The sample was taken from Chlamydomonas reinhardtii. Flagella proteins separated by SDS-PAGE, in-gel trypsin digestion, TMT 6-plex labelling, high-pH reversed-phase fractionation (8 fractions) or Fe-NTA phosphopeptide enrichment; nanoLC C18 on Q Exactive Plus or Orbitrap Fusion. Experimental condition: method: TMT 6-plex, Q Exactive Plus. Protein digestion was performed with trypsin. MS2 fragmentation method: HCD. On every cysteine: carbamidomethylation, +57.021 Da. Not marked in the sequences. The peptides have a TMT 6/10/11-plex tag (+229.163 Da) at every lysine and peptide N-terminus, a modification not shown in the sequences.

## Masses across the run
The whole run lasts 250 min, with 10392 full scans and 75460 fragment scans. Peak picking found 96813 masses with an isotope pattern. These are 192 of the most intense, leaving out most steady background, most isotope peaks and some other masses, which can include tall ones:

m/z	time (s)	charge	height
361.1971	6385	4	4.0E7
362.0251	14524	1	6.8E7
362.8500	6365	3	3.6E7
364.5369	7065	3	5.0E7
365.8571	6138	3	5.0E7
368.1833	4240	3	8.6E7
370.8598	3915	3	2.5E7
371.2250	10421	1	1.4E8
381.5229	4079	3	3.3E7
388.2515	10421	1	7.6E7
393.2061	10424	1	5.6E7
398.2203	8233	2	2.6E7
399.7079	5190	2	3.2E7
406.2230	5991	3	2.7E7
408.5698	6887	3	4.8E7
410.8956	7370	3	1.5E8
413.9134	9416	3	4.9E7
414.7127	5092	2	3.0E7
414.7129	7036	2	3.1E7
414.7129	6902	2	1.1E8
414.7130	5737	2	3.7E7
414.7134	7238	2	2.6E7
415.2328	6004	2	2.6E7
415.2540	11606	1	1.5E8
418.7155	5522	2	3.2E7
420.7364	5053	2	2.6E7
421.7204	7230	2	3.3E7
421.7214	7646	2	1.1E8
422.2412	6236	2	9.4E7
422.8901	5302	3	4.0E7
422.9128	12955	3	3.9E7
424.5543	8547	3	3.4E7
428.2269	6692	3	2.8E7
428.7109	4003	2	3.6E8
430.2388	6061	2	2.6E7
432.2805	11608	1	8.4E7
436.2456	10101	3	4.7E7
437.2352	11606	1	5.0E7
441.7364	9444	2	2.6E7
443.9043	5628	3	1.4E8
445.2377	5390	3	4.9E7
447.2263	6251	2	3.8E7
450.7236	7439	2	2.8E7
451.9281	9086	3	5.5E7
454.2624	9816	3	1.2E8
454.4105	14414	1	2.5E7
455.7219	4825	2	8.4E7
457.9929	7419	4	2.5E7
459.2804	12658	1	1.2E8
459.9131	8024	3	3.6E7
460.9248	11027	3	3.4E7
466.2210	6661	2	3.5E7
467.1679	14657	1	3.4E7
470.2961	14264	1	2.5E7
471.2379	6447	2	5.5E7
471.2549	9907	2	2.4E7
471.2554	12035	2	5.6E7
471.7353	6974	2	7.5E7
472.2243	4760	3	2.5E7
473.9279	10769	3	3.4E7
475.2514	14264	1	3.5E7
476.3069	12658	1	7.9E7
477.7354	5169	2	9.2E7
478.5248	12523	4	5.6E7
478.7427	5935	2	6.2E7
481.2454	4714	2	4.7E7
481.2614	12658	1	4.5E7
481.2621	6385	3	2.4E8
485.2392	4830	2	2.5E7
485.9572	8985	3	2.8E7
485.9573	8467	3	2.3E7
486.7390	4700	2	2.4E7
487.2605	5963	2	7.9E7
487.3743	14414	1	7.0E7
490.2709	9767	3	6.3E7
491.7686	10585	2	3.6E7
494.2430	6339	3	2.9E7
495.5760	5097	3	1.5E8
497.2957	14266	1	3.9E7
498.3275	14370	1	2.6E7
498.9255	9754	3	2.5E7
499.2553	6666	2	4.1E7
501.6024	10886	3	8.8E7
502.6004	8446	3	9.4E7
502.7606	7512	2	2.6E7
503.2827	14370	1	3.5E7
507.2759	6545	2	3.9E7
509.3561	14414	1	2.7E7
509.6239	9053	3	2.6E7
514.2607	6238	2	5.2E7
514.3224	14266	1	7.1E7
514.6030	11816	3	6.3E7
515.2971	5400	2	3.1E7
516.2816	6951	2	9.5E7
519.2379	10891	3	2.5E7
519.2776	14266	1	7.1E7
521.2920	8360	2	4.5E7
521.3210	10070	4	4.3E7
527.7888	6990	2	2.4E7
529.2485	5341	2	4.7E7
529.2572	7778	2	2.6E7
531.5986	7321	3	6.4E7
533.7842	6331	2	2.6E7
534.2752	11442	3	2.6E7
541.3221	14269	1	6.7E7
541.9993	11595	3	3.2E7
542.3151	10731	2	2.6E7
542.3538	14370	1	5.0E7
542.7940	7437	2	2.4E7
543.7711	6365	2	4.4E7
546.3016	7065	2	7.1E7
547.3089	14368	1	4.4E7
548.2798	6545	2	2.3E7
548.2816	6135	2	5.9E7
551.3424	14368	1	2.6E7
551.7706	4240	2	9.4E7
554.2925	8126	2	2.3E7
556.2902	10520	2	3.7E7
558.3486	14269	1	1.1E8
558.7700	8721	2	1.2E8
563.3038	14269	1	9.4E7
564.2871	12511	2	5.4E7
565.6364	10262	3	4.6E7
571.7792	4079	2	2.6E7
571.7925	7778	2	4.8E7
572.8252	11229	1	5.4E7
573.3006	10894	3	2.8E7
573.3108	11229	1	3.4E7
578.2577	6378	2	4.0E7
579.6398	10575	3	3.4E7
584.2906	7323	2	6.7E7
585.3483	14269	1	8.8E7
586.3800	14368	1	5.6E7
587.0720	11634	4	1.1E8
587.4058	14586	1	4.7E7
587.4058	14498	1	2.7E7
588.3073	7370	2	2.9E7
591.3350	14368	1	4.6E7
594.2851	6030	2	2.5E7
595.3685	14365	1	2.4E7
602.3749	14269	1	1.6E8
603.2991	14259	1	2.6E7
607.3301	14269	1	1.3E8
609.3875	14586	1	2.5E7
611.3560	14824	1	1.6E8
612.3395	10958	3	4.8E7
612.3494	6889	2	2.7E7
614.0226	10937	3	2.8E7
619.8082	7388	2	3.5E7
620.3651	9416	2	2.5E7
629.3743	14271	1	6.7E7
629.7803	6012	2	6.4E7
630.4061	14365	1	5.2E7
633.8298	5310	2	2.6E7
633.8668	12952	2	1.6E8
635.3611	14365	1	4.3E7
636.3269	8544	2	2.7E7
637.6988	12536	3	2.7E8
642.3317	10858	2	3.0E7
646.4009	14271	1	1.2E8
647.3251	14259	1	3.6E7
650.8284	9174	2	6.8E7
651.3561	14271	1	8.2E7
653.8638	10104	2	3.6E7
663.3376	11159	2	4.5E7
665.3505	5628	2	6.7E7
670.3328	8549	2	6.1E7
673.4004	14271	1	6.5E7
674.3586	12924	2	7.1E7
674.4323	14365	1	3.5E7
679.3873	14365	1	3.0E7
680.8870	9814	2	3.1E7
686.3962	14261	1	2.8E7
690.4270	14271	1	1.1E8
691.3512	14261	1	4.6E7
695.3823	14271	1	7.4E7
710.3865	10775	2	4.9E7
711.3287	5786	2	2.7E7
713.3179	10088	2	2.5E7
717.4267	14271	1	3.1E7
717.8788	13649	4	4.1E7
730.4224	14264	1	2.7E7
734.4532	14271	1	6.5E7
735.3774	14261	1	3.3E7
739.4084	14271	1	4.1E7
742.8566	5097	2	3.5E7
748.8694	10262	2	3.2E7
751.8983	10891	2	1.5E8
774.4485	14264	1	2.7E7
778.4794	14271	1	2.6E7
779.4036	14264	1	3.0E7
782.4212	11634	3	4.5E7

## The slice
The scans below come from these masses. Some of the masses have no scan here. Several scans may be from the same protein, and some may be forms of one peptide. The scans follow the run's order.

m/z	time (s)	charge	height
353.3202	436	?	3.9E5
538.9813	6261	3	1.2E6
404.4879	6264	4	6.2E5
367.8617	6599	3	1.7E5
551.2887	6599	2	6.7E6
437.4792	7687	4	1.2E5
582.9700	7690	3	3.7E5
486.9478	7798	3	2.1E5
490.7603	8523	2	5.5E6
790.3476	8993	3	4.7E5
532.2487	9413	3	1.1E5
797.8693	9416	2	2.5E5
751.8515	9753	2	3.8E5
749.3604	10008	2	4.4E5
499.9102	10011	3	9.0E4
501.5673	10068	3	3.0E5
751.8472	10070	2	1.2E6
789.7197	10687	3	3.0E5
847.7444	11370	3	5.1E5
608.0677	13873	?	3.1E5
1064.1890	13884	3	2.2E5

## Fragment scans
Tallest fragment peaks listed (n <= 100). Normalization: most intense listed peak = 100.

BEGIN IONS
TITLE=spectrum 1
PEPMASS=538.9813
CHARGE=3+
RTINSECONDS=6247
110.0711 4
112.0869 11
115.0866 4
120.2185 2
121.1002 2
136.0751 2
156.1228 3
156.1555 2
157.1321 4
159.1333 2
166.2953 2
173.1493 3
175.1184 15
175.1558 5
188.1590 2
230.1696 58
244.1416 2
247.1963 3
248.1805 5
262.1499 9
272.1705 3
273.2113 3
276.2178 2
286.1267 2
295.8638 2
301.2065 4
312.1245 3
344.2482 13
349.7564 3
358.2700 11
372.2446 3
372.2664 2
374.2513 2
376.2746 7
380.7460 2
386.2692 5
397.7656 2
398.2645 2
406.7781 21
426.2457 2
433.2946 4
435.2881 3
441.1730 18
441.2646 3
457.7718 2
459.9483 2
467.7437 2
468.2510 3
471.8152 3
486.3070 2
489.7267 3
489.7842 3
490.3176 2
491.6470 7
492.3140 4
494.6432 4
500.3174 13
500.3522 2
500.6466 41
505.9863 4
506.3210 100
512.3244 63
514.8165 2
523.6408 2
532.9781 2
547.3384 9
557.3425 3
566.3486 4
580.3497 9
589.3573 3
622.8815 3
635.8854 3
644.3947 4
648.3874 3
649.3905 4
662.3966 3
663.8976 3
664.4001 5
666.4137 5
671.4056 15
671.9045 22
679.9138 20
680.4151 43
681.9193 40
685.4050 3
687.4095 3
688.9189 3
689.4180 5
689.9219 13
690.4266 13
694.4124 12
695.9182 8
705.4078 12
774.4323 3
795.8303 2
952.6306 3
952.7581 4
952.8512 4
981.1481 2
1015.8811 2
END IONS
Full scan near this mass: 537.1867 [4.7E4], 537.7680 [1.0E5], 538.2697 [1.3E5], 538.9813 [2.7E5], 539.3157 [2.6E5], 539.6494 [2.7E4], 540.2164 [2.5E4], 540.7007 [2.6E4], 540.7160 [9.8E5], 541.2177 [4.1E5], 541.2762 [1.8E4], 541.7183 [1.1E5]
Suggested sequence: RKS[Phospho]GTGGGK
Confidence: confident, 99%
Source protein: Uncharacterized protein (CHLRE_10g439750v5, A0A2K3DAE9)
Assignments: 376.2746: y1 +K, 433.2946: y2 +G, 490.3176: y3 +G, 547.3384: y4 +G, 648.3874: y5 +T, 705.4078: y6 +G, 386.2692: b1 +R, 372.2664: b2++ +K, 774.4323: y7-H3PO4, 566.3486: y8-H3PO4++, 406.7781: b3-H3PO4++, 435.2881: b4-H3PO4++, 506.3210: parent-H3PO4+++, 532.9781: parent-H2O+++, 112.0869: R-NH3 immonium, 230.1696: intact tag

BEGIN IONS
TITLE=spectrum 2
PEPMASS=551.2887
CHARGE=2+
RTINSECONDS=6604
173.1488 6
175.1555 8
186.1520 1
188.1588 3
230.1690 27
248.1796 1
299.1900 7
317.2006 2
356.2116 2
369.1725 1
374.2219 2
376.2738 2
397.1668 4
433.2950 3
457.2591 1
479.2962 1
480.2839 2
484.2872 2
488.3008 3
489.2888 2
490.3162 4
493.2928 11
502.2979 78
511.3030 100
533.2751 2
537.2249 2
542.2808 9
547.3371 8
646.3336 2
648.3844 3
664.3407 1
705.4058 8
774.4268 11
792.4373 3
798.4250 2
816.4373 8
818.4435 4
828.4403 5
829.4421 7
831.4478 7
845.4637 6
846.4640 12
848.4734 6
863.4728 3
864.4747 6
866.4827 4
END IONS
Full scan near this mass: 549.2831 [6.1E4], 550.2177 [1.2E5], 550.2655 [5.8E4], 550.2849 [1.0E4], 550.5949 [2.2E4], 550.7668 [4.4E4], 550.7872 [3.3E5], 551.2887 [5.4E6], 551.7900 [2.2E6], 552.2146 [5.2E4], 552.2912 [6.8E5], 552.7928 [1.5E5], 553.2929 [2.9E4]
Against scan 1, the neutral mass is about 513.36 Da lighter. The peaks in common include scan 1's y1, y2, y3, y4, y5 and y6.
Suggested sequence: S[Phospho]GTGGGK
Confidence: confident, 99%
Source protein: Uncharacterized protein (CHLRE_10g439750v5, A0A2K3DAE9)
Assignments: 376.2738: y1 +K, 433.2950: y2 +G, 490.3162: y3 +G, 547.3371: y4 +G, 648.3844: y5 +T, 705.4058: y6 +G, 397.1668: b1 +S[Phospho], 356.2116: b2-H3PO4, 457.2591: b3-H3PO4, 537.2249: b3-H2O, 369.1725: a1, 502.2979: parent-H3PO4++, 542.2808: parent-H2O++, 230.1690: intact tag

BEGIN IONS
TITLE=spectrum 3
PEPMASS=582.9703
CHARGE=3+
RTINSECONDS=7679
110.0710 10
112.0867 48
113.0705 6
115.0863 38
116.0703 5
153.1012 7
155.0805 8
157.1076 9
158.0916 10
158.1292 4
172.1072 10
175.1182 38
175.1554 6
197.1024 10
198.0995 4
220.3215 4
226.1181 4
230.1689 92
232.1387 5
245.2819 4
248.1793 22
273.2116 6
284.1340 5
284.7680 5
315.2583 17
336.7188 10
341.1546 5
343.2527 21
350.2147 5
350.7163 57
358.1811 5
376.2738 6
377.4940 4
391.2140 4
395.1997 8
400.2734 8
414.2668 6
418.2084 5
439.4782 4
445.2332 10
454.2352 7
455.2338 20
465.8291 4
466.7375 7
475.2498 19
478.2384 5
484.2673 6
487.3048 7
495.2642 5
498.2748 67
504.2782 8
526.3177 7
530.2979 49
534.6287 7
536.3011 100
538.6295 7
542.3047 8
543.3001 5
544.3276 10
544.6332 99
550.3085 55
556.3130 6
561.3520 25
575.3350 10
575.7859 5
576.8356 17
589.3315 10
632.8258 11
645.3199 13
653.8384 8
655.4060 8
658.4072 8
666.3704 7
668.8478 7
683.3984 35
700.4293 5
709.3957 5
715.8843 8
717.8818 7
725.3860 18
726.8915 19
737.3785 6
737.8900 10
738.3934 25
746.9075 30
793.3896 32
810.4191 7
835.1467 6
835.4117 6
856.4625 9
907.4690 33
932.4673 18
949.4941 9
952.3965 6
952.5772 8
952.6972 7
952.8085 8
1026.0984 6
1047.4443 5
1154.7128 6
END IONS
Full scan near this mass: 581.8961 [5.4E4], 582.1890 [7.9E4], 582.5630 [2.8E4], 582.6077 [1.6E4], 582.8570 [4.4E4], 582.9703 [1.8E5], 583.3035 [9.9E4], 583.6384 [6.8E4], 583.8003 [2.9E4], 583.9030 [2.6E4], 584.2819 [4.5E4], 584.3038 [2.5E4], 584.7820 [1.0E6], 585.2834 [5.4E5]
Suggested sequence: LGSGRPPSGRPGS[Phospho]GR
Confidence: fairly confident, 85%
Alternatives: none of these [doubtful, 15%]
Source protein: Cyclic nucleotide-binding domain-containing protein (CHLRE_12g553900v5, A0A2K3D5Y0)
Assignments: 175.1182: y1 +R, 232.1387: y2 +G, 343.2527: b1 +L, 400.2734: b2 +G, 487.3048: b3 +S, 544.3276: b4 +G, 700.4293: b5 +R, 350.7163: b5++, 157.1076: y1-H2O, 158.0916: y1-NH3, 358.1811: y4-H3PO4, 455.2338: y5-H3PO4, 949.4941: y10-H3PO4, 475.2498: y10-H3PO4++, 653.8384: y14-H3PO4++, 526.3177: b4-H2O, 683.3984: b5-NH3, 589.3315: b10-NH3++, 666.3704: b12-NH3++, 709.3957: b13-H3PO4++, 315.2583: a1, 550.3085: parent-H3PO4+++, 495.2642: PPSGR internal, 112.0867: R-NH3 immonium, 230.1689: intact tag

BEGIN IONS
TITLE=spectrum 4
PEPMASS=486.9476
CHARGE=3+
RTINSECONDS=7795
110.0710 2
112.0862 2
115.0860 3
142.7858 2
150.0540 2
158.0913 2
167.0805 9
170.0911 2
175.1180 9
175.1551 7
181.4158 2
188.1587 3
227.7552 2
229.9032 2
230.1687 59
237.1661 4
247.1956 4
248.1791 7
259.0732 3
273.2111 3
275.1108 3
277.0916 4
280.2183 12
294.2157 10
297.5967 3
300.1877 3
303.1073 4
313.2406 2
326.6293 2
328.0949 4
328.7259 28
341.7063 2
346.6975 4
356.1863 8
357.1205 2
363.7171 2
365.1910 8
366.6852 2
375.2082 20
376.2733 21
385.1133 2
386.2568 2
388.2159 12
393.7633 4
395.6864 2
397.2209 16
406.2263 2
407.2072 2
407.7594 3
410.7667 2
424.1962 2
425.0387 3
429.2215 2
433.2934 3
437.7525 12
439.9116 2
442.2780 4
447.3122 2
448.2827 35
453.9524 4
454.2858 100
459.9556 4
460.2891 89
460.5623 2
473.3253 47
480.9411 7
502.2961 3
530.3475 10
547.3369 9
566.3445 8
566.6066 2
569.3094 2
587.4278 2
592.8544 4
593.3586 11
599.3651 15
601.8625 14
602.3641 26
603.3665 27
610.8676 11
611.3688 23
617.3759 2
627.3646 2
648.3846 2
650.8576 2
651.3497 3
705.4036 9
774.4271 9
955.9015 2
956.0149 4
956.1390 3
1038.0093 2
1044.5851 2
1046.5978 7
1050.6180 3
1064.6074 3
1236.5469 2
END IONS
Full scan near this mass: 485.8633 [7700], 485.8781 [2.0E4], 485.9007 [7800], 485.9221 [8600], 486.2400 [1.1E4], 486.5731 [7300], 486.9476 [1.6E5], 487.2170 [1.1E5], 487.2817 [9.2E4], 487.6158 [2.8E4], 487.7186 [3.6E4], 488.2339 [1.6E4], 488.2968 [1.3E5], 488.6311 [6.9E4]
Against scan 1, this peptide measures about 156.10 Da lighter. Recurring here: that scan's y1, y2, y4, y5 and y6. Shifted by that mass, divided by the ion's charge: scan 1's b2++ to 294.2157 (b1++ here).
Suggested sequence: KS[Phospho]GTGGGK
Confidence: confident, 99%
Source protein: Uncharacterized protein (CHLRE_10g439750v5, A0A2K3DAE9)
Assignments: 376.2733: y1 +K, 433.2934: y2 +G, 547.3369: y4 +GG, 648.3846: y5 +T, 705.4036: y6 +G, 587.4278: b1 +K, 294.2157: b1++, 406.2263: b3++ +S[Phospho]G, 774.4271: y7-H3PO4, 328.7259: b2-H3PO4++, 397.2209: b3-H2O++, 407.7594: b4-H3PO4++, 454.2858: parent-H3PO4+++, 480.9411: parent-H2O+++, 230.1687: intact tag

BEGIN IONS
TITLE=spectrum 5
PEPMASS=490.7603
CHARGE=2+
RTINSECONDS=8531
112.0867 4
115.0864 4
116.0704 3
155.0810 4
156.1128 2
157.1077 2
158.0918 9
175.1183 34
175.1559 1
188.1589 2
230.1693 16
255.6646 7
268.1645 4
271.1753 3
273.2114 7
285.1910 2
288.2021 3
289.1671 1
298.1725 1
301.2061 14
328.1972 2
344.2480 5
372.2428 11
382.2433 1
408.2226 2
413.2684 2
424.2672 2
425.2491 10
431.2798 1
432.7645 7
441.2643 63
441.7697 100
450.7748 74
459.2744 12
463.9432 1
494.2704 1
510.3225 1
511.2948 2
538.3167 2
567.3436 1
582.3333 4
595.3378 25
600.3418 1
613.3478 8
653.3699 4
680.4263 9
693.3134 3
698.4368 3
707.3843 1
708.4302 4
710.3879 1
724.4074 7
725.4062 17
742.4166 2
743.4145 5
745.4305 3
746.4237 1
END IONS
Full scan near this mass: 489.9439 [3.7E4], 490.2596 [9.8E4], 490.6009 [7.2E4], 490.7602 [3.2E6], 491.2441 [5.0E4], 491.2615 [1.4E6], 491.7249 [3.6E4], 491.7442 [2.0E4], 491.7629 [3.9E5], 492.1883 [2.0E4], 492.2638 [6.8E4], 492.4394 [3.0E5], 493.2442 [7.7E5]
Suggested sequence: AAS[Phospho]PGLR
Confidence: fairly confident, 95%
Source protein: Uncharacterized protein (CHLRE_10g439750v5, A0A2K3DAE9)
Assignments: 175.1183: y1 +R, 288.2021: y2 +L, 301.2061: b1 +A, 372.2428: b2 +A, 693.3134: b5 +S[Phospho]PG, 157.1077: y1-H2O, 158.0918: y1-NH3, 271.1753: y2-NH3, 328.1972: y3-NH3, 424.2672: y4-H2O, 425.2491: y4-NH3, 511.2948: y5-H3PO4, 582.3333: y6-H3PO4, 441.2643: b3-H3PO4, 538.3167: b4-H3PO4, 595.3378: b5-H3PO4, 273.2114: a1, 344.2480: a2, 441.7697: parent-H3PO4++, 155.0810: PG internal, 268.1645: PGL internal, 112.0867: R-NH3 immonium, 230.1693: intact tag

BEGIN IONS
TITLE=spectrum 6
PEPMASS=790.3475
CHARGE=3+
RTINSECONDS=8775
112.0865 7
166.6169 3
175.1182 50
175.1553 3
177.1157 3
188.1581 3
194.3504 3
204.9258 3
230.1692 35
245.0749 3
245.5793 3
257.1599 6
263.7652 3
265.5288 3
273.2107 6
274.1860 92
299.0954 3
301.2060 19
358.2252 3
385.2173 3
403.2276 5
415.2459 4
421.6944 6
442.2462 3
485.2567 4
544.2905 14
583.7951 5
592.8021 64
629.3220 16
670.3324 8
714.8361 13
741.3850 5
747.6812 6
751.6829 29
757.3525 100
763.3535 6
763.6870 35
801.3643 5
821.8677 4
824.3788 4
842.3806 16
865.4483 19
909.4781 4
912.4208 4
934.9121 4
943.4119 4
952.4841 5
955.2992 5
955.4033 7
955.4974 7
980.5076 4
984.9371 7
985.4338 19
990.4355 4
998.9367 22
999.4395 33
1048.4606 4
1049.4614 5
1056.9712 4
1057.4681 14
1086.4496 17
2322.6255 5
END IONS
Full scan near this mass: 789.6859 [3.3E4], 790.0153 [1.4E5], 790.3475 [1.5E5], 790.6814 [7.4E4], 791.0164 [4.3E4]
Suggested sequence: no confident match

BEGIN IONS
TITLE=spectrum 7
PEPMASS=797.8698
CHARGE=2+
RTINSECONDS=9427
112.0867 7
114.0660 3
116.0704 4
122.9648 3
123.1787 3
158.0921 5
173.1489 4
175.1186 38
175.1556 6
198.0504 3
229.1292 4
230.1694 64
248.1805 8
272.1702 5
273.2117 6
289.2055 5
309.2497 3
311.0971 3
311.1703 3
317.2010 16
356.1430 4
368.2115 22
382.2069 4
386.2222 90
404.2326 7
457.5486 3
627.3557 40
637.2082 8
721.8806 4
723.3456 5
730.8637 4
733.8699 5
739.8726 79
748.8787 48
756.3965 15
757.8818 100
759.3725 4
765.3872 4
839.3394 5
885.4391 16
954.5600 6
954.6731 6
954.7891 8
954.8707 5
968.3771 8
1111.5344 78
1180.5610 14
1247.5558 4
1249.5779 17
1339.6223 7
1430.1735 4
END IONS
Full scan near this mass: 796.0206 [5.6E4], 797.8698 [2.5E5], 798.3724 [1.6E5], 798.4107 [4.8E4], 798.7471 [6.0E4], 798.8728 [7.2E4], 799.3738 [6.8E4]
Suggested sequence: SS[Phospho]PEEEPAAAAAR
Confidence: confident, 99%
Source protein: Cyclic nucleotide-binding domain-containing protein (CHLRE_12g553900v5, A0A2K3D5Y0)
Assignments: 175.1186: y1 +R, 627.3557: y7, 756.3965: y8 +E, 885.4391: y9 +E, 1111.5344: y11 +PE, 317.2010: b1 +S, 839.3394: b5, 968.3771: b6 +E, 158.0921: y1-NH3, 229.1292: y2-NH3, 386.2222: b2-H3PO4, 1180.5610: b10-H3PO4, 289.2055: a1, 748.8787: parent-H3PO4++, 311.1703: PAAA internal, 356.1430: PEE internal, 382.2069: PAAAA internal, 112.0867: R-NH3 immonium, 230.1694: intact tag

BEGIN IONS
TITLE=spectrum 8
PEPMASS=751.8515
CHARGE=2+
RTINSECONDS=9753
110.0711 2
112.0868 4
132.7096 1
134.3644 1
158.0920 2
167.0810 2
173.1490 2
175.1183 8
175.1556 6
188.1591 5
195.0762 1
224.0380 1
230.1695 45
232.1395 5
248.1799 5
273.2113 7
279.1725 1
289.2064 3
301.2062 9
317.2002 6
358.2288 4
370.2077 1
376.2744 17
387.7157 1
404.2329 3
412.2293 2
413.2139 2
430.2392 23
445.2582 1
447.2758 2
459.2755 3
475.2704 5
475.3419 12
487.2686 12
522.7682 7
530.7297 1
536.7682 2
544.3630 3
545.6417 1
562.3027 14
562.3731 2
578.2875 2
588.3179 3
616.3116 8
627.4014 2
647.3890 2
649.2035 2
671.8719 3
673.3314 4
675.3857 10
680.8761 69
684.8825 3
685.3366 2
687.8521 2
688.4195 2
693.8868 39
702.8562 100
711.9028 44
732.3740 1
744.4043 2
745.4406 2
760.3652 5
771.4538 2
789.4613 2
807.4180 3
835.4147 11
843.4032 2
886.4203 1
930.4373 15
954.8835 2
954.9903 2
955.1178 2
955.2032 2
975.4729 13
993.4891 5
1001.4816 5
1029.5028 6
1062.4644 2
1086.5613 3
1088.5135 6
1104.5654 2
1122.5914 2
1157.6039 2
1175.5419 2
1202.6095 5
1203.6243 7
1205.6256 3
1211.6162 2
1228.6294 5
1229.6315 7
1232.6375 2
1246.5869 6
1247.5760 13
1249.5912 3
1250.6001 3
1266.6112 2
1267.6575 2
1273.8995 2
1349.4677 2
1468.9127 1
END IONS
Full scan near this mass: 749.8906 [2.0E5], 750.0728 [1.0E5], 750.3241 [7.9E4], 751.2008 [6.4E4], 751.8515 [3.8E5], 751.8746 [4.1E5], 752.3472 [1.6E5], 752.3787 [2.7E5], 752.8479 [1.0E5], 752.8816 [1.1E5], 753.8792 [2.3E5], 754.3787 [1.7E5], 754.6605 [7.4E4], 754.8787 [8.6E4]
Suggested sequence: SSASLCAS[Phospho]PTGR
Confidence: fairly confident, 90%
Source protein: Uncharacterized protein (CHLRE_10g439750v5, A0A2K3DAE9)
Assignments: 175.1183: y1 +R, 232.1395: y2 +G, 430.2392: y4 +PT, 317.2002: b1 +S, 404.2329: b2 +S, 475.2704: b3 +A, 562.3027: b4 +S, 675.3857: b5 +L, 835.4147: b6 +C, 158.0920: y1-NH3, 412.2293: y4-H2O, 413.2139: y4-NH3, 843.4032: y8-H3PO4, 930.4373: y9-H3PO4, 1001.4816: y10-H3PO4, 1088.5135: y11-H3PO4, 975.4729: b8-H3PO4, 289.2064: a1, 447.2758: a3, 647.3890: a5, 807.4180: a6, 702.8562: parent-H3PO4++, 112.0868: R-NH3 immonium, 230.1695: intact tag

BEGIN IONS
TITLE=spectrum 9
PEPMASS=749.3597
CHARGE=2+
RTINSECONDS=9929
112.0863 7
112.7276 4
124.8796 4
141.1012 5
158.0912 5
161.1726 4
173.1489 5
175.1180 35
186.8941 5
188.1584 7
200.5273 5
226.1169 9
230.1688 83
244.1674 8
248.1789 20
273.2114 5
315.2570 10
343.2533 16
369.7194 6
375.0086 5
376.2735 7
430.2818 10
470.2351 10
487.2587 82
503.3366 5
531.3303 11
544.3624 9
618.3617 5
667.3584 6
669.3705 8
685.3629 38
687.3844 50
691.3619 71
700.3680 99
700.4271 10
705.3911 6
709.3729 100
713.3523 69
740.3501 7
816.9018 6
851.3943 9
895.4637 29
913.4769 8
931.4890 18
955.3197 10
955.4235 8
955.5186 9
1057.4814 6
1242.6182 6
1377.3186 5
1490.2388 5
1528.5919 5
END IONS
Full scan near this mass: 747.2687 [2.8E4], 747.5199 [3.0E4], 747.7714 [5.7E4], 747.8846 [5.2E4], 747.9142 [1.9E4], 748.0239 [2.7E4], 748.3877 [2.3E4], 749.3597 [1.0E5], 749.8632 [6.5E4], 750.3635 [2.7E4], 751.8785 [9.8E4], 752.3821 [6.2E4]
Suggested sequence: LSTSS[Phospho]PEPAGSR
Confidence: confident, 98%
Source protein: Cyclic nucleotide-binding domain-containing protein (CHLRE_12g553900v5, A0A2K3D5Y0)
Assignments: 175.1180: y1 +R, 487.2587: y5, 713.3523: y7 +PE, 343.2533: b1 +L, 430.2818: b2 +S, 531.3303: b3 +T, 618.3617: b4 +S, 158.0912: y1-NH3, 470.2351: y5-NH3, 1057.4814: y11-H3PO4, 687.3844: b5-H3PO4, 913.4769: b7-H3PO4, 315.2570: a1, 503.3366: a3, 700.3680: parent-H3PO4++, 740.3501: parent-H2O++, 226.1169: PAG internal, 112.0863: R-NH3 immonium, 230.1688: intact tag

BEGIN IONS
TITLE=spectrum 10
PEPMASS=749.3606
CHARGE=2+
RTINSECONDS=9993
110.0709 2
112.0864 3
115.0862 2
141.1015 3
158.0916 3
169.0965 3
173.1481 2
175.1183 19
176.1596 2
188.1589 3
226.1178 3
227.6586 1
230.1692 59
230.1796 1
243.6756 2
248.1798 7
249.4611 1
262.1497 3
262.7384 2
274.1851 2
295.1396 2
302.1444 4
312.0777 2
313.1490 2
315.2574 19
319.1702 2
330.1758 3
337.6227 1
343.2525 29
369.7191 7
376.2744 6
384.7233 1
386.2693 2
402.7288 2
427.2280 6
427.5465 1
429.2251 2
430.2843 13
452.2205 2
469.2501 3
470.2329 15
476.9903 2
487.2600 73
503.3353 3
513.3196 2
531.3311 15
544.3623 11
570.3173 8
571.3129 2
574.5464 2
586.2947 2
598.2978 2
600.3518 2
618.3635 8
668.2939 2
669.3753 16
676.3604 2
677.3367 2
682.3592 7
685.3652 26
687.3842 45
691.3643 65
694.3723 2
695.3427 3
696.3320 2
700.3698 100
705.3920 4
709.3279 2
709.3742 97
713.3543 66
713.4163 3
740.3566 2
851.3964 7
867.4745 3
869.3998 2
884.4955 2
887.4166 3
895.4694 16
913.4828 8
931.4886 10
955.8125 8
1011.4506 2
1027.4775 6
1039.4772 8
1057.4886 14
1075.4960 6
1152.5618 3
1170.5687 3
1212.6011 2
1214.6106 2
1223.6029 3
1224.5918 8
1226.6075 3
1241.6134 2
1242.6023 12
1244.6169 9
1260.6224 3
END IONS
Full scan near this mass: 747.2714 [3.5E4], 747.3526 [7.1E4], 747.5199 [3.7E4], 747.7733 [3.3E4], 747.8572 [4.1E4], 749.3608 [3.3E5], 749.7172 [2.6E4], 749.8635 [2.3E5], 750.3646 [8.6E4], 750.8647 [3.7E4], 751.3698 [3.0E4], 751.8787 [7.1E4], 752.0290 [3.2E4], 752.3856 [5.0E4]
Same precursor as scan 9. Shared peaks include scan 9's b1, b2, b3, b4, y1, y5 and y7.
Suggested sequence: LSTSS[Phospho]PEPAGSR
Confidence: confident, 98%
Source protein: Cyclic nucleotide-binding domain-containing protein (CHLRE_12g553900v5, A0A2K3D5Y0)
Assignments: 175.1183: y1 +R, 262.1497: y2 +S, 319.1702: y3 +G, 487.2600: y5 +PA, 713.3543: y7 +PE, 343.2525: b1 +L, 430.2843: b2 +S, 531.3311: b3 +T, 618.3635: b4 +S, 1011.4506: b7 +S[Phospho]PE, 158.0916: y1-NH3, 302.1444: y3-NH3, 469.2501: y5-H2O, 470.2329: y5-NH3, 598.2978: y6-H2O, 695.3427: y7-H2O, 696.3320: y7-NH3, 869.3998: y9-H3PO4, 1057.4886: y11-H3PO4, 513.3196: b3-H2O, 600.3518: b4-H2O, 687.3842: b5-H3PO4, 913.4828: b7-H3PO4, 315.2574: a1, 503.3353: a3, 700.3698: parent-H3PO4++, 740.3566: parent-H2O++, 141.1015: PA-CO internal, 169.0965: PA internal, 226.1178: PAG internal, 313.1490: PAGS internal, 112.0864: R-NH3 immonium, 230.1692: intact tag

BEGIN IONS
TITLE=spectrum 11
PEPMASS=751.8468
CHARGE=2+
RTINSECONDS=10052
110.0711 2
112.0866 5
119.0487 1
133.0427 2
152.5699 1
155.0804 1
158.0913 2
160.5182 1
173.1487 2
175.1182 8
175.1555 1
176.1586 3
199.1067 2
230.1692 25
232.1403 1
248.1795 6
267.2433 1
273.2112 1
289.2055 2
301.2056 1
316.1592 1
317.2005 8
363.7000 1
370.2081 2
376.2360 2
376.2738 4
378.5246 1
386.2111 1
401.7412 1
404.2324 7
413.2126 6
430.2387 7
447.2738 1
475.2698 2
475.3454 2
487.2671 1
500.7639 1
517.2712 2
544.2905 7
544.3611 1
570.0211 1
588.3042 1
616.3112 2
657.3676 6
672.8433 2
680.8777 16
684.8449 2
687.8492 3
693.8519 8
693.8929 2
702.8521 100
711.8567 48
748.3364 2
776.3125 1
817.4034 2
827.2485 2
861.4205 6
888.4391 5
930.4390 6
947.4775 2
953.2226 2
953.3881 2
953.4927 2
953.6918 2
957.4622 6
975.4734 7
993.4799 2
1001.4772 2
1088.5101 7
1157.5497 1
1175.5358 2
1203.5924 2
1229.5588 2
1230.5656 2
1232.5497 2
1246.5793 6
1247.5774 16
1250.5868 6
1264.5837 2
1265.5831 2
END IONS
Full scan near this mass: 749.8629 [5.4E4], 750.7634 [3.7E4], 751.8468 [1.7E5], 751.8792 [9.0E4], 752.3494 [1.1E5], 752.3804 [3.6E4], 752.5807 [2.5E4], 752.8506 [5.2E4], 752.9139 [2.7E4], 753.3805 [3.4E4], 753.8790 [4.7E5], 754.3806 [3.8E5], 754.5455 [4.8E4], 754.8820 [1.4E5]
The same precursor as scan 8, but 5 min later. A modification may sit on another residue here, which would move the fragments between the two sites. Shared peaks include that scan's b1, b2, b3, y1, y2 and y4.
Suggested sequence: SSAS[Phospho]LCASPTGR
Confidence: confident, 99%
Source protein: Uncharacterized protein (CHLRE_10g439750v5, A0A2K3DAE9)
Assignments: 175.1182: y1 +R, 232.1403: y2 +G, 430.2387: y4 +PT, 517.2712: y5 +S, 588.3042: y6 +A, 748.3364: y7 +C, 861.4205: y8 +L, 317.2005: b1 +S, 404.2324: b2 +S, 475.2698: b3 +A, 158.0913: y1-NH3, 316.1592: y3-NH3, 413.2126: y4-NH3, 930.4390: y9-H3PO4, 1001.4772: y10-H3PO4, 1088.5101: y11-H3PO4, 544.2905: b4-H3PO4, 657.3676: b5-H3PO4, 817.4034: b6-H3PO4, 888.4391: b7-H3PO4, 975.4734: b8-H3PO4, 289.2055: a1, 376.2360: a2, 447.2738: a3, 702.8521: parent-H3PO4++, 199.1067: PT internal, 112.0866: R-NH3 immonium, 133.0427: C(cam) immonium, 230.1692: intact tag

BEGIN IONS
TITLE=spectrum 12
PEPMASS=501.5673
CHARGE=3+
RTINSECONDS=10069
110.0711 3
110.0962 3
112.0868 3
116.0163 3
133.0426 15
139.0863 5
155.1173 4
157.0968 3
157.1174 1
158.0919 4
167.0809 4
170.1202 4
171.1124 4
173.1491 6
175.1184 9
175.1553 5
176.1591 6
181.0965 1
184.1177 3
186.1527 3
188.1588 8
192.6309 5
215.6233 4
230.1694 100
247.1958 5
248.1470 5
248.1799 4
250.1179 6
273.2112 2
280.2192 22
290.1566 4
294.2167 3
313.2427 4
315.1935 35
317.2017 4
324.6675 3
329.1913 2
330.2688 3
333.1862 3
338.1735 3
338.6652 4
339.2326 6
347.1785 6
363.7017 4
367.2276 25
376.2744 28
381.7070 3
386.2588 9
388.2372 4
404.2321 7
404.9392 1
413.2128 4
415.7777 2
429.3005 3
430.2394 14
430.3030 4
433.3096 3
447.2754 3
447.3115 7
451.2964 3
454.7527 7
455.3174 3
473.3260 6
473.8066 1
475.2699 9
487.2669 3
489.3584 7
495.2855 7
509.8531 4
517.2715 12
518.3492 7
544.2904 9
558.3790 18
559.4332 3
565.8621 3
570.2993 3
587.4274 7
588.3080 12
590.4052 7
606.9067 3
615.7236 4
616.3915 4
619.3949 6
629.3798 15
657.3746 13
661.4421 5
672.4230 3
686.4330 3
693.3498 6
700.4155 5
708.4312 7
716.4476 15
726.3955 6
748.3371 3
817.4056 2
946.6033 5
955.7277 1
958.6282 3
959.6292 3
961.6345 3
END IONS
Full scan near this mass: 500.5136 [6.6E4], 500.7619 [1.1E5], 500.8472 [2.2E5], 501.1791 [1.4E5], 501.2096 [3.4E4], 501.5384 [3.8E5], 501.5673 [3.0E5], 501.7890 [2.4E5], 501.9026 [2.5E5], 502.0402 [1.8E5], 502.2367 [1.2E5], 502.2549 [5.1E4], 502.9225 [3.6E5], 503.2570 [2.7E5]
Same neutral mass as scan 11, in a different charge state and at about the same time. Recurring here: scan 11's b1, b2, b3, y1, y4, y5, y6 and y7.
Suggested sequence: SSAS[Phospho]LCASPTGR
Confidence: confident, 99%
Source protein: Uncharacterized protein (CHLRE_10g439750v5, A0A2K3DAE9)
Assignments: 175.1184: y1 +R, 333.1862: y3 +TG, 430.2394: y4 +P, 215.6233: y4++, 517.2715: y5 +S, 588.3080: y6 +A, 748.3371: y7 +C, 317.2017: b1 +S, 404.2321: b2 +S, 475.2699: b3 +A, 158.0919: y1-NH3, 413.2128: y4-NH3, 570.2993: y6-H2O, 544.2904: b4-H3PO4, 657.3746: b5-H3PO4, 817.4056: b6-H3PO4, 447.2754: a3, 112.0868: R-NH3 immonium, 133.0426: C(cam) immonium, 230.1694: intact tag

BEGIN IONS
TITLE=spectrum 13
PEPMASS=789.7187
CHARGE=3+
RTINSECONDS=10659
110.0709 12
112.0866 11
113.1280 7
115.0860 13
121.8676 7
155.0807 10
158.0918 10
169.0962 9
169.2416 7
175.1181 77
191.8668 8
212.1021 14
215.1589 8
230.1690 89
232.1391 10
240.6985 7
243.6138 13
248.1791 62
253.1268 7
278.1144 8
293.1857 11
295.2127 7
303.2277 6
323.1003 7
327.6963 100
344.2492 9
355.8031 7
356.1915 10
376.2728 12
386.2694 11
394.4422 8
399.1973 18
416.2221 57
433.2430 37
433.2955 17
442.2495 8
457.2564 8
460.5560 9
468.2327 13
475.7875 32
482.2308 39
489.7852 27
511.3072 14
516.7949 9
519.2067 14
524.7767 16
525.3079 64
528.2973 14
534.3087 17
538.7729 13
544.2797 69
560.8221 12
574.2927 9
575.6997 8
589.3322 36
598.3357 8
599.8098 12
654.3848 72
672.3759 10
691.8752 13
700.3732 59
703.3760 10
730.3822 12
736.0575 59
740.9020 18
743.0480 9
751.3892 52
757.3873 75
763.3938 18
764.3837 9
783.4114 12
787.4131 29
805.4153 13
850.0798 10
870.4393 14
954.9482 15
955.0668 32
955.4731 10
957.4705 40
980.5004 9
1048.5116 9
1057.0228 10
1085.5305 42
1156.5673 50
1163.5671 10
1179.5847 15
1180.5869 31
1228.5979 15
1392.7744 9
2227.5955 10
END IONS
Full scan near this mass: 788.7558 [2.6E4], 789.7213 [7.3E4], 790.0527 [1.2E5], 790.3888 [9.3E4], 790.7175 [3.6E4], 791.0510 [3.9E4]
Suggested sequence: RAQS[Phospho]PNLAAGASSM[Oxidation]GVGAPSGR
Confidence: confident, 99%
Source protein: Uncharacterized protein (CHLRE_10g439750v5, A0A2K3DAE9)
Assignments: 175.1181: y1 +R, 232.1391: y2 +G, 416.2221: y4 +PS, 544.2797: y6 +GA, 700.3732: y8 +GV, 386.2694: b1 +R, 293.1857: b3++ +AQ, 482.2308: b6++ +S[Phospho]PN, 538.7729: b7++ +L, 574.2927: b8++ +A, 158.0918: y1-NH3, 399.1973: y4-NH3, 783.4114: y9-CH4SO, 870.4393: y10-CH4SO, 957.4705: y11-CH4SO, 1085.5305: y13-CH4SO, 1156.5673: y14-CH4SO, 654.3848: b4-H3PO4, 327.6963: b4-H3PO4++, 433.2430: b6-H3PO4++, 489.7852: b7-H3PO4++, 525.3079: b8-H3PO4++, 560.8221: b9-H3PO4++, 589.3322: b10-H3PO4++, 112.0866: R-NH3 immonium, 230.1690: intact tag

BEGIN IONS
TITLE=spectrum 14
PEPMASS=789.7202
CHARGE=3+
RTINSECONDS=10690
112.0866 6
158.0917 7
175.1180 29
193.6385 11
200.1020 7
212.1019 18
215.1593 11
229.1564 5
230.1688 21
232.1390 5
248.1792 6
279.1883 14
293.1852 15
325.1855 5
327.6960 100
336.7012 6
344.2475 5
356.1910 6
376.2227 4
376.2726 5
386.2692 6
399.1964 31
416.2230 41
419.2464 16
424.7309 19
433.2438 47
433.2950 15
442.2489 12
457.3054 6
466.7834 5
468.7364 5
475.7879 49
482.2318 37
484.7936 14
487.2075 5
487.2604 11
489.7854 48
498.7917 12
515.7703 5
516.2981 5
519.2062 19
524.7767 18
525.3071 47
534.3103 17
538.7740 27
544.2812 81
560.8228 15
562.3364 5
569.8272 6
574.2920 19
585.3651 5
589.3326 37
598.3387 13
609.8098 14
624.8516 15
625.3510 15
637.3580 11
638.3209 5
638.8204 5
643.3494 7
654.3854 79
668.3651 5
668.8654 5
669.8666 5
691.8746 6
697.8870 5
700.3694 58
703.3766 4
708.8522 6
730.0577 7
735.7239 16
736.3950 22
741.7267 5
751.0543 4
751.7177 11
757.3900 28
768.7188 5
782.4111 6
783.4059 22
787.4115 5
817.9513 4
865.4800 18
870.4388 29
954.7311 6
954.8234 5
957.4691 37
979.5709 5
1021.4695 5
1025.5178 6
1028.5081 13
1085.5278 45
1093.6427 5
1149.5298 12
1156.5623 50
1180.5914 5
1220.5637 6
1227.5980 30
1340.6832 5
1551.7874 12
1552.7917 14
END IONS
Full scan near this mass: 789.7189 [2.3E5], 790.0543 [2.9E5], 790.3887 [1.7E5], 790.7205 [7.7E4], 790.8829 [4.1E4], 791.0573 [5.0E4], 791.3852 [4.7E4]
Same precursor as scan 13. Shared peaks include that scan's b6++, b7++, b8++, y1, y2, y4, y6 and y8.
Suggested sequence: RAQS[Phospho]PNLAAGASSM[Oxidation]GVGAPSGR
Confidence: confident, 99%
Source protein: Uncharacterized protein (CHLRE_10g439750v5, A0A2K3DAE9)
Assignments: 175.1180: y1 +R, 232.1390: y2 +G, 416.2230: y4 +PS, 487.2604: y5 +A, 544.2812: y6 +G, 643.3494: y7 +V, 700.3694: y8 +G, 1021.4695: y11 +SSM[Oxidation], 1149.5298: y13 +GA, 1220.5637: y14 +A, 386.2692: b1 +R, 193.6385: b1++, 457.3054: b2 +A, 229.1564: b2++, 585.3651: b3 +Q, 293.1852: b3++, 482.2318: b6++ +S[Phospho]PN, 538.7740: b7++ +L, 574.2920: b8++ +A, 609.8098: b9++ +A, 638.3209: b10++ +G, 158.0917: y1-NH3, 399.1964: y4-NH3, 200.1020: y4-NH3++, 783.4059: y9-CH4SO, 870.4388: y10-CH4SO, 957.4691: y11-CH4SO, 1028.5081: y12-CH4SO, 1085.5278: y13-CH4SO, 1156.5623: y14-CH4SO, 1227.5980: y15-CH4SO, 1340.6832: y16-CH4SO, 1551.7874: y18-CH4SO, 654.3854: b4-H3PO4, 327.6960: b4-H3PO4++, 376.2227: b5-H3PO4++, 865.4800: b6-H3PO4, 433.2438: b6-H3PO4++, 489.7854: b7-H3PO4++, 525.3071: b8-H3PO4++, 560.8228: b9-H3PO4++, 589.3326: b10-H3PO4++, 624.8516: b11-H3PO4++, 668.3651: b12-H3PO4++, 212.1019: PN internal, 325.1855: PNL internal, 112.0866: R-NH3 immonium, 230.1688: intact tag, 625.3510: b11-H3PO4++ isotope, 638.8204: b10++ isotope, 668.8654: b12-H3PO4++ isotope, 1552.7917: y18-CH4SO isotope

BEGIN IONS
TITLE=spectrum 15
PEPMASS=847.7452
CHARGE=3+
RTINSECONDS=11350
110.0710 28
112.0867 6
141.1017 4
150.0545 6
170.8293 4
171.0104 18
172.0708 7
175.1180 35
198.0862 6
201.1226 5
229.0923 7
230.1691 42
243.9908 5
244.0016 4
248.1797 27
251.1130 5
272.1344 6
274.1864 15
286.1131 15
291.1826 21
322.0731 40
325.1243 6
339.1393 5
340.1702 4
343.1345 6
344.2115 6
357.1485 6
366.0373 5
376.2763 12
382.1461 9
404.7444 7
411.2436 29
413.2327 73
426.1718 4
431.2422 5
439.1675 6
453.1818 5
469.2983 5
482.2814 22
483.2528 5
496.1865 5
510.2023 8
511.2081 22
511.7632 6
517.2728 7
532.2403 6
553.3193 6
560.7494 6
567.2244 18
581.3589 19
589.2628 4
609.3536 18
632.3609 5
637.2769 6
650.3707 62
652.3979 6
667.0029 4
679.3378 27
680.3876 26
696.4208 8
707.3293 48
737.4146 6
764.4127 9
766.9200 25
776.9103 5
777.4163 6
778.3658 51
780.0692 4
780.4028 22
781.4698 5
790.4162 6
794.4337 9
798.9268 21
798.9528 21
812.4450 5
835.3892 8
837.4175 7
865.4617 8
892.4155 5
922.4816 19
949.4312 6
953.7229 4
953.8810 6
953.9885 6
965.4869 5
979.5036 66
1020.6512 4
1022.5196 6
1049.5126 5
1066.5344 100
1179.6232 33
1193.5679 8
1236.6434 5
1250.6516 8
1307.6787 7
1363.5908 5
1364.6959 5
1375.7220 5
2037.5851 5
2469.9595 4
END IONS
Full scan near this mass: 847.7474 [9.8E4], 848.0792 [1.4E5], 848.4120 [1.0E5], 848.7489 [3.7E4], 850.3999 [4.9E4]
Suggested sequence: GGS[Phospho]PVAGGGGGGGGGALSGGTNPAAHVR
Confidence: confident, 99%
Source protein: Uncharacterized protein (CHLRE_10g439750v5, A0A2K3DAE9)
Assignments: 175.1180: y1 +R, 274.1864: y2 +V, 411.2436: y3 +H, 482.2814: y4 +A, 553.3193: y5 +A, 650.3707: y6 +P, 764.4127: y7 +N, 865.4617: y8 +T, 922.4816: y9 +G, 979.5036: y10 +G, 1066.5344: y11 +S, 1179.6232: y12 +L, 1250.6516: y13 +A, 1307.6787: y14 +G, 1364.6959: y15 +G, 344.2115: b2 +GG, 511.2081: b3 +S[Phospho], 707.3293: b5 +PV, 778.3658: b6 +A, 835.3892: b7 +G, 892.4155: b8 +G, 949.4312: b9 +G, 1049.5126: y11-NH3, 413.2327: b3-H3PO4, 609.3536: b5-H3PO4, 680.3876: b6-H3PO4, 737.4146: b7-H3PO4, 794.4337: b8-H3PO4, 1022.5196: b12-H3PO4, 679.3378: a5, 172.0708: GGG internal, 201.1226: LS internal, 229.0923: GGGG internal, 110.0710: H immonium, 112.0867: R-NH3 immonium, 230.1691: intact tag

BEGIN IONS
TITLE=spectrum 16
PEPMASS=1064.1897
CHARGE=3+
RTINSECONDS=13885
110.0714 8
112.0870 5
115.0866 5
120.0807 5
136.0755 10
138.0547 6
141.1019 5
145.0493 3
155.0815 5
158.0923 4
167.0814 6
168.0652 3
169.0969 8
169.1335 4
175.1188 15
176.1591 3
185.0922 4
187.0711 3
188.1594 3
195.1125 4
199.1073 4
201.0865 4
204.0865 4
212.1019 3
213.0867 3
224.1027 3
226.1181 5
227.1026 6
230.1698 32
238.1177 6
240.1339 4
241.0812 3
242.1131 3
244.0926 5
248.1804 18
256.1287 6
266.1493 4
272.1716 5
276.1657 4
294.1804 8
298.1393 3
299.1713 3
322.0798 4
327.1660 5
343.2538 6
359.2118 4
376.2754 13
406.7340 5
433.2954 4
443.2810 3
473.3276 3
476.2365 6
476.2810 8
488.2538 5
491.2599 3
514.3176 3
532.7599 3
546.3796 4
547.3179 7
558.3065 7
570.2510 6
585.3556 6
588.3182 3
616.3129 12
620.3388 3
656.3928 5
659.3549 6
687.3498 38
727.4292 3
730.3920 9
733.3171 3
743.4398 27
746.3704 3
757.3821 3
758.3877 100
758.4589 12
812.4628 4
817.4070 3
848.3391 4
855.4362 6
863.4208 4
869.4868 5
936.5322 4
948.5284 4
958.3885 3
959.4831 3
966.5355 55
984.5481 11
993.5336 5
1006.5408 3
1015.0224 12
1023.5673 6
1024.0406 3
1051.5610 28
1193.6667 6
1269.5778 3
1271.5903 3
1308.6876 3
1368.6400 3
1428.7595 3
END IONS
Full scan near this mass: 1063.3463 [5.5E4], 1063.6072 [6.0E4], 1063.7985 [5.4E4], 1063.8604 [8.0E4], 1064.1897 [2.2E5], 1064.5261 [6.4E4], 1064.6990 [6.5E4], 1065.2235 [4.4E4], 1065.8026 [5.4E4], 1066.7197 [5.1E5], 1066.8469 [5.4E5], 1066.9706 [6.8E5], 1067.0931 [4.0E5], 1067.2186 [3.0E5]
Suggested sequence: EEQAAPPVPSAAGGEYDGAVPGS[Phospho]PVASLTR via the M+1 peak
Confidence: fairly confident, 90%
Source protein: Cyclic nucleotide-binding domain-containing protein (CHLRE_12g553900v5, A0A2K3D5Y0)
Assignments: 175.1188: y1 +R, 276.1657: y2 +T, 476.2810: y4 +SL, 547.3179: y5 +A, 743.4398: y7 +PV, 532.7599: y10++ +PGS[Phospho], 359.2118: b1 +E, 488.2538: b2 +E, 616.3129: b3 +Q, 687.3498: b4 +A, 758.3877: b5 +A, 855.4362: b6 +P, 1051.5610: b8 +PV, 158.0923: y1-NH3, 812.4628: y8-H3PO4, 406.7340: y8-H3PO4++, 869.4868: y9-H3PO4, 966.5355: y10-H3PO4, 1193.6667: y13-H3PO4, 1308.6876: y14-H3PO4, 588.3182: a3, 659.3549: a4, 730.3920: a5, 1023.5673: a8, 141.1019: AP-CO internal, 155.0815: PG internal, 167.0814: PS-H2O internal, 169.0969: AP internal, 185.0922: PS internal, 187.0711: GE internal, 195.1125: PP internal, 238.1177: PSA-H2O internal, 240.1339: AAP internal, 244.0926: GGE internal, 256.1287: PSA internal, 266.1493: APP internal, 294.1804: PPV internal, 322.0798: PGS[Phospho] internal, 327.1660: PSAA internal, 112.0870: R-NH3 immonium, 136.0755: Y immonium, 230.1698: intact tag

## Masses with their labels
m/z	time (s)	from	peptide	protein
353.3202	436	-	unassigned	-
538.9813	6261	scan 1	RKS[Phospho]GTGGGK	Uncharacterized protein (A0A2K3DAE9)
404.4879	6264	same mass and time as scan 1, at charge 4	RKS[Phospho]GTGGGK	Uncharacterized protein (A0A2K3DAE9)
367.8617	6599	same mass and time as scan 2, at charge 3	S[Phospho]GTGGGK	Uncharacterized protein (A0A2K3DAE9)
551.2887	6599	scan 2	S[Phospho]GTGGGK	Uncharacterized protein (A0A2K3DAE9)
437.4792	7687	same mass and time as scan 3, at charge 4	LGSGRPPSGRPGS[Phospho]GR	Cyclic nucleotide-binding domain-containing protein (A0A2K3D5Y0)
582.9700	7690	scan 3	LGSGRPPSGRPGS[Phospho]GR	Cyclic nucleotide-binding domain-containing protein (A0A2K3D5Y0)
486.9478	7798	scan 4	KS[Phospho]GTGGGK	Uncharacterized protein (A0A2K3DAE9)
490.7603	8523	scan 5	AAS[Phospho]PGLR	Uncharacterized protein (A0A2K3DAE9)
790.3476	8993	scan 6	unassigned	-
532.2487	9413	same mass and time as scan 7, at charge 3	SS[Phospho]PEEEPAAAAAR	Cyclic nucleotide-binding domain-containing protein (A0A2K3D5Y0)
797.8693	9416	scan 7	SS[Phospho]PEEEPAAAAAR	Cyclic nucleotide-binding domain-containing protein (A0A2K3D5Y0)
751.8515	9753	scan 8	SSASLCAS[Phospho]PTGR	Uncharacterized protein (A0A2K3DAE9)
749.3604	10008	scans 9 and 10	LSTSS[Phospho]PEPAGSR	Cyclic nucleotide-binding domain-containing protein (A0A2K3D5Y0)
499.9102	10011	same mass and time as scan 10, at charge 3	LSTSS[Phospho]PEPAGSR	Cyclic nucleotide-binding domain-containing protein (A0A2K3D5Y0)
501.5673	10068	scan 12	SSAS[Phospho]LCASPTGR	Uncharacterized protein (A0A2K3DAE9)
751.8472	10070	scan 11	SSAS[Phospho]LCASPTGR	Uncharacterized protein (A0A2K3DAE9)
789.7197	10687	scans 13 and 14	RAQS[Phospho]PNLAAGASSM[Oxidation]GVGAPSGR	Uncharacterized protein (A0A2K3DAE9)
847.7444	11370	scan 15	GGS[Phospho]PVAGGGGGGGGGALSGGTNPAAHVR	Uncharacterized protein (A0A2K3DAE9)
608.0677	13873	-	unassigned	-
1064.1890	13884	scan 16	EEQAAPPVPSAAGGEYDGAVPGS[Phospho]PVASLTR via the M+1 peak	Cyclic nucleotide-binding domain-containing protein (A0A2K3D5Y0)

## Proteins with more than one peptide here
- Scans 1, 2, 4, 5, 8, 11, 12, 13, 14 and 15: 7 peptides of Uncharacterized protein (CHLRE_10g439750v5, A0A2K3DAE9). These scans cover residues 189-238, 272-278, 1095-1106 and 1762-1770 of its 2118 residues.
- Scans 3, 7, 9, 10 and 16: 4 peptides of Cyclic nucleotide-binding domain-containing protein (CHLRE_12g553900v5, A0A2K3D5Y0). These scans cover residues 717-744, 831-860 and 1409-1420 of its 1977 residues.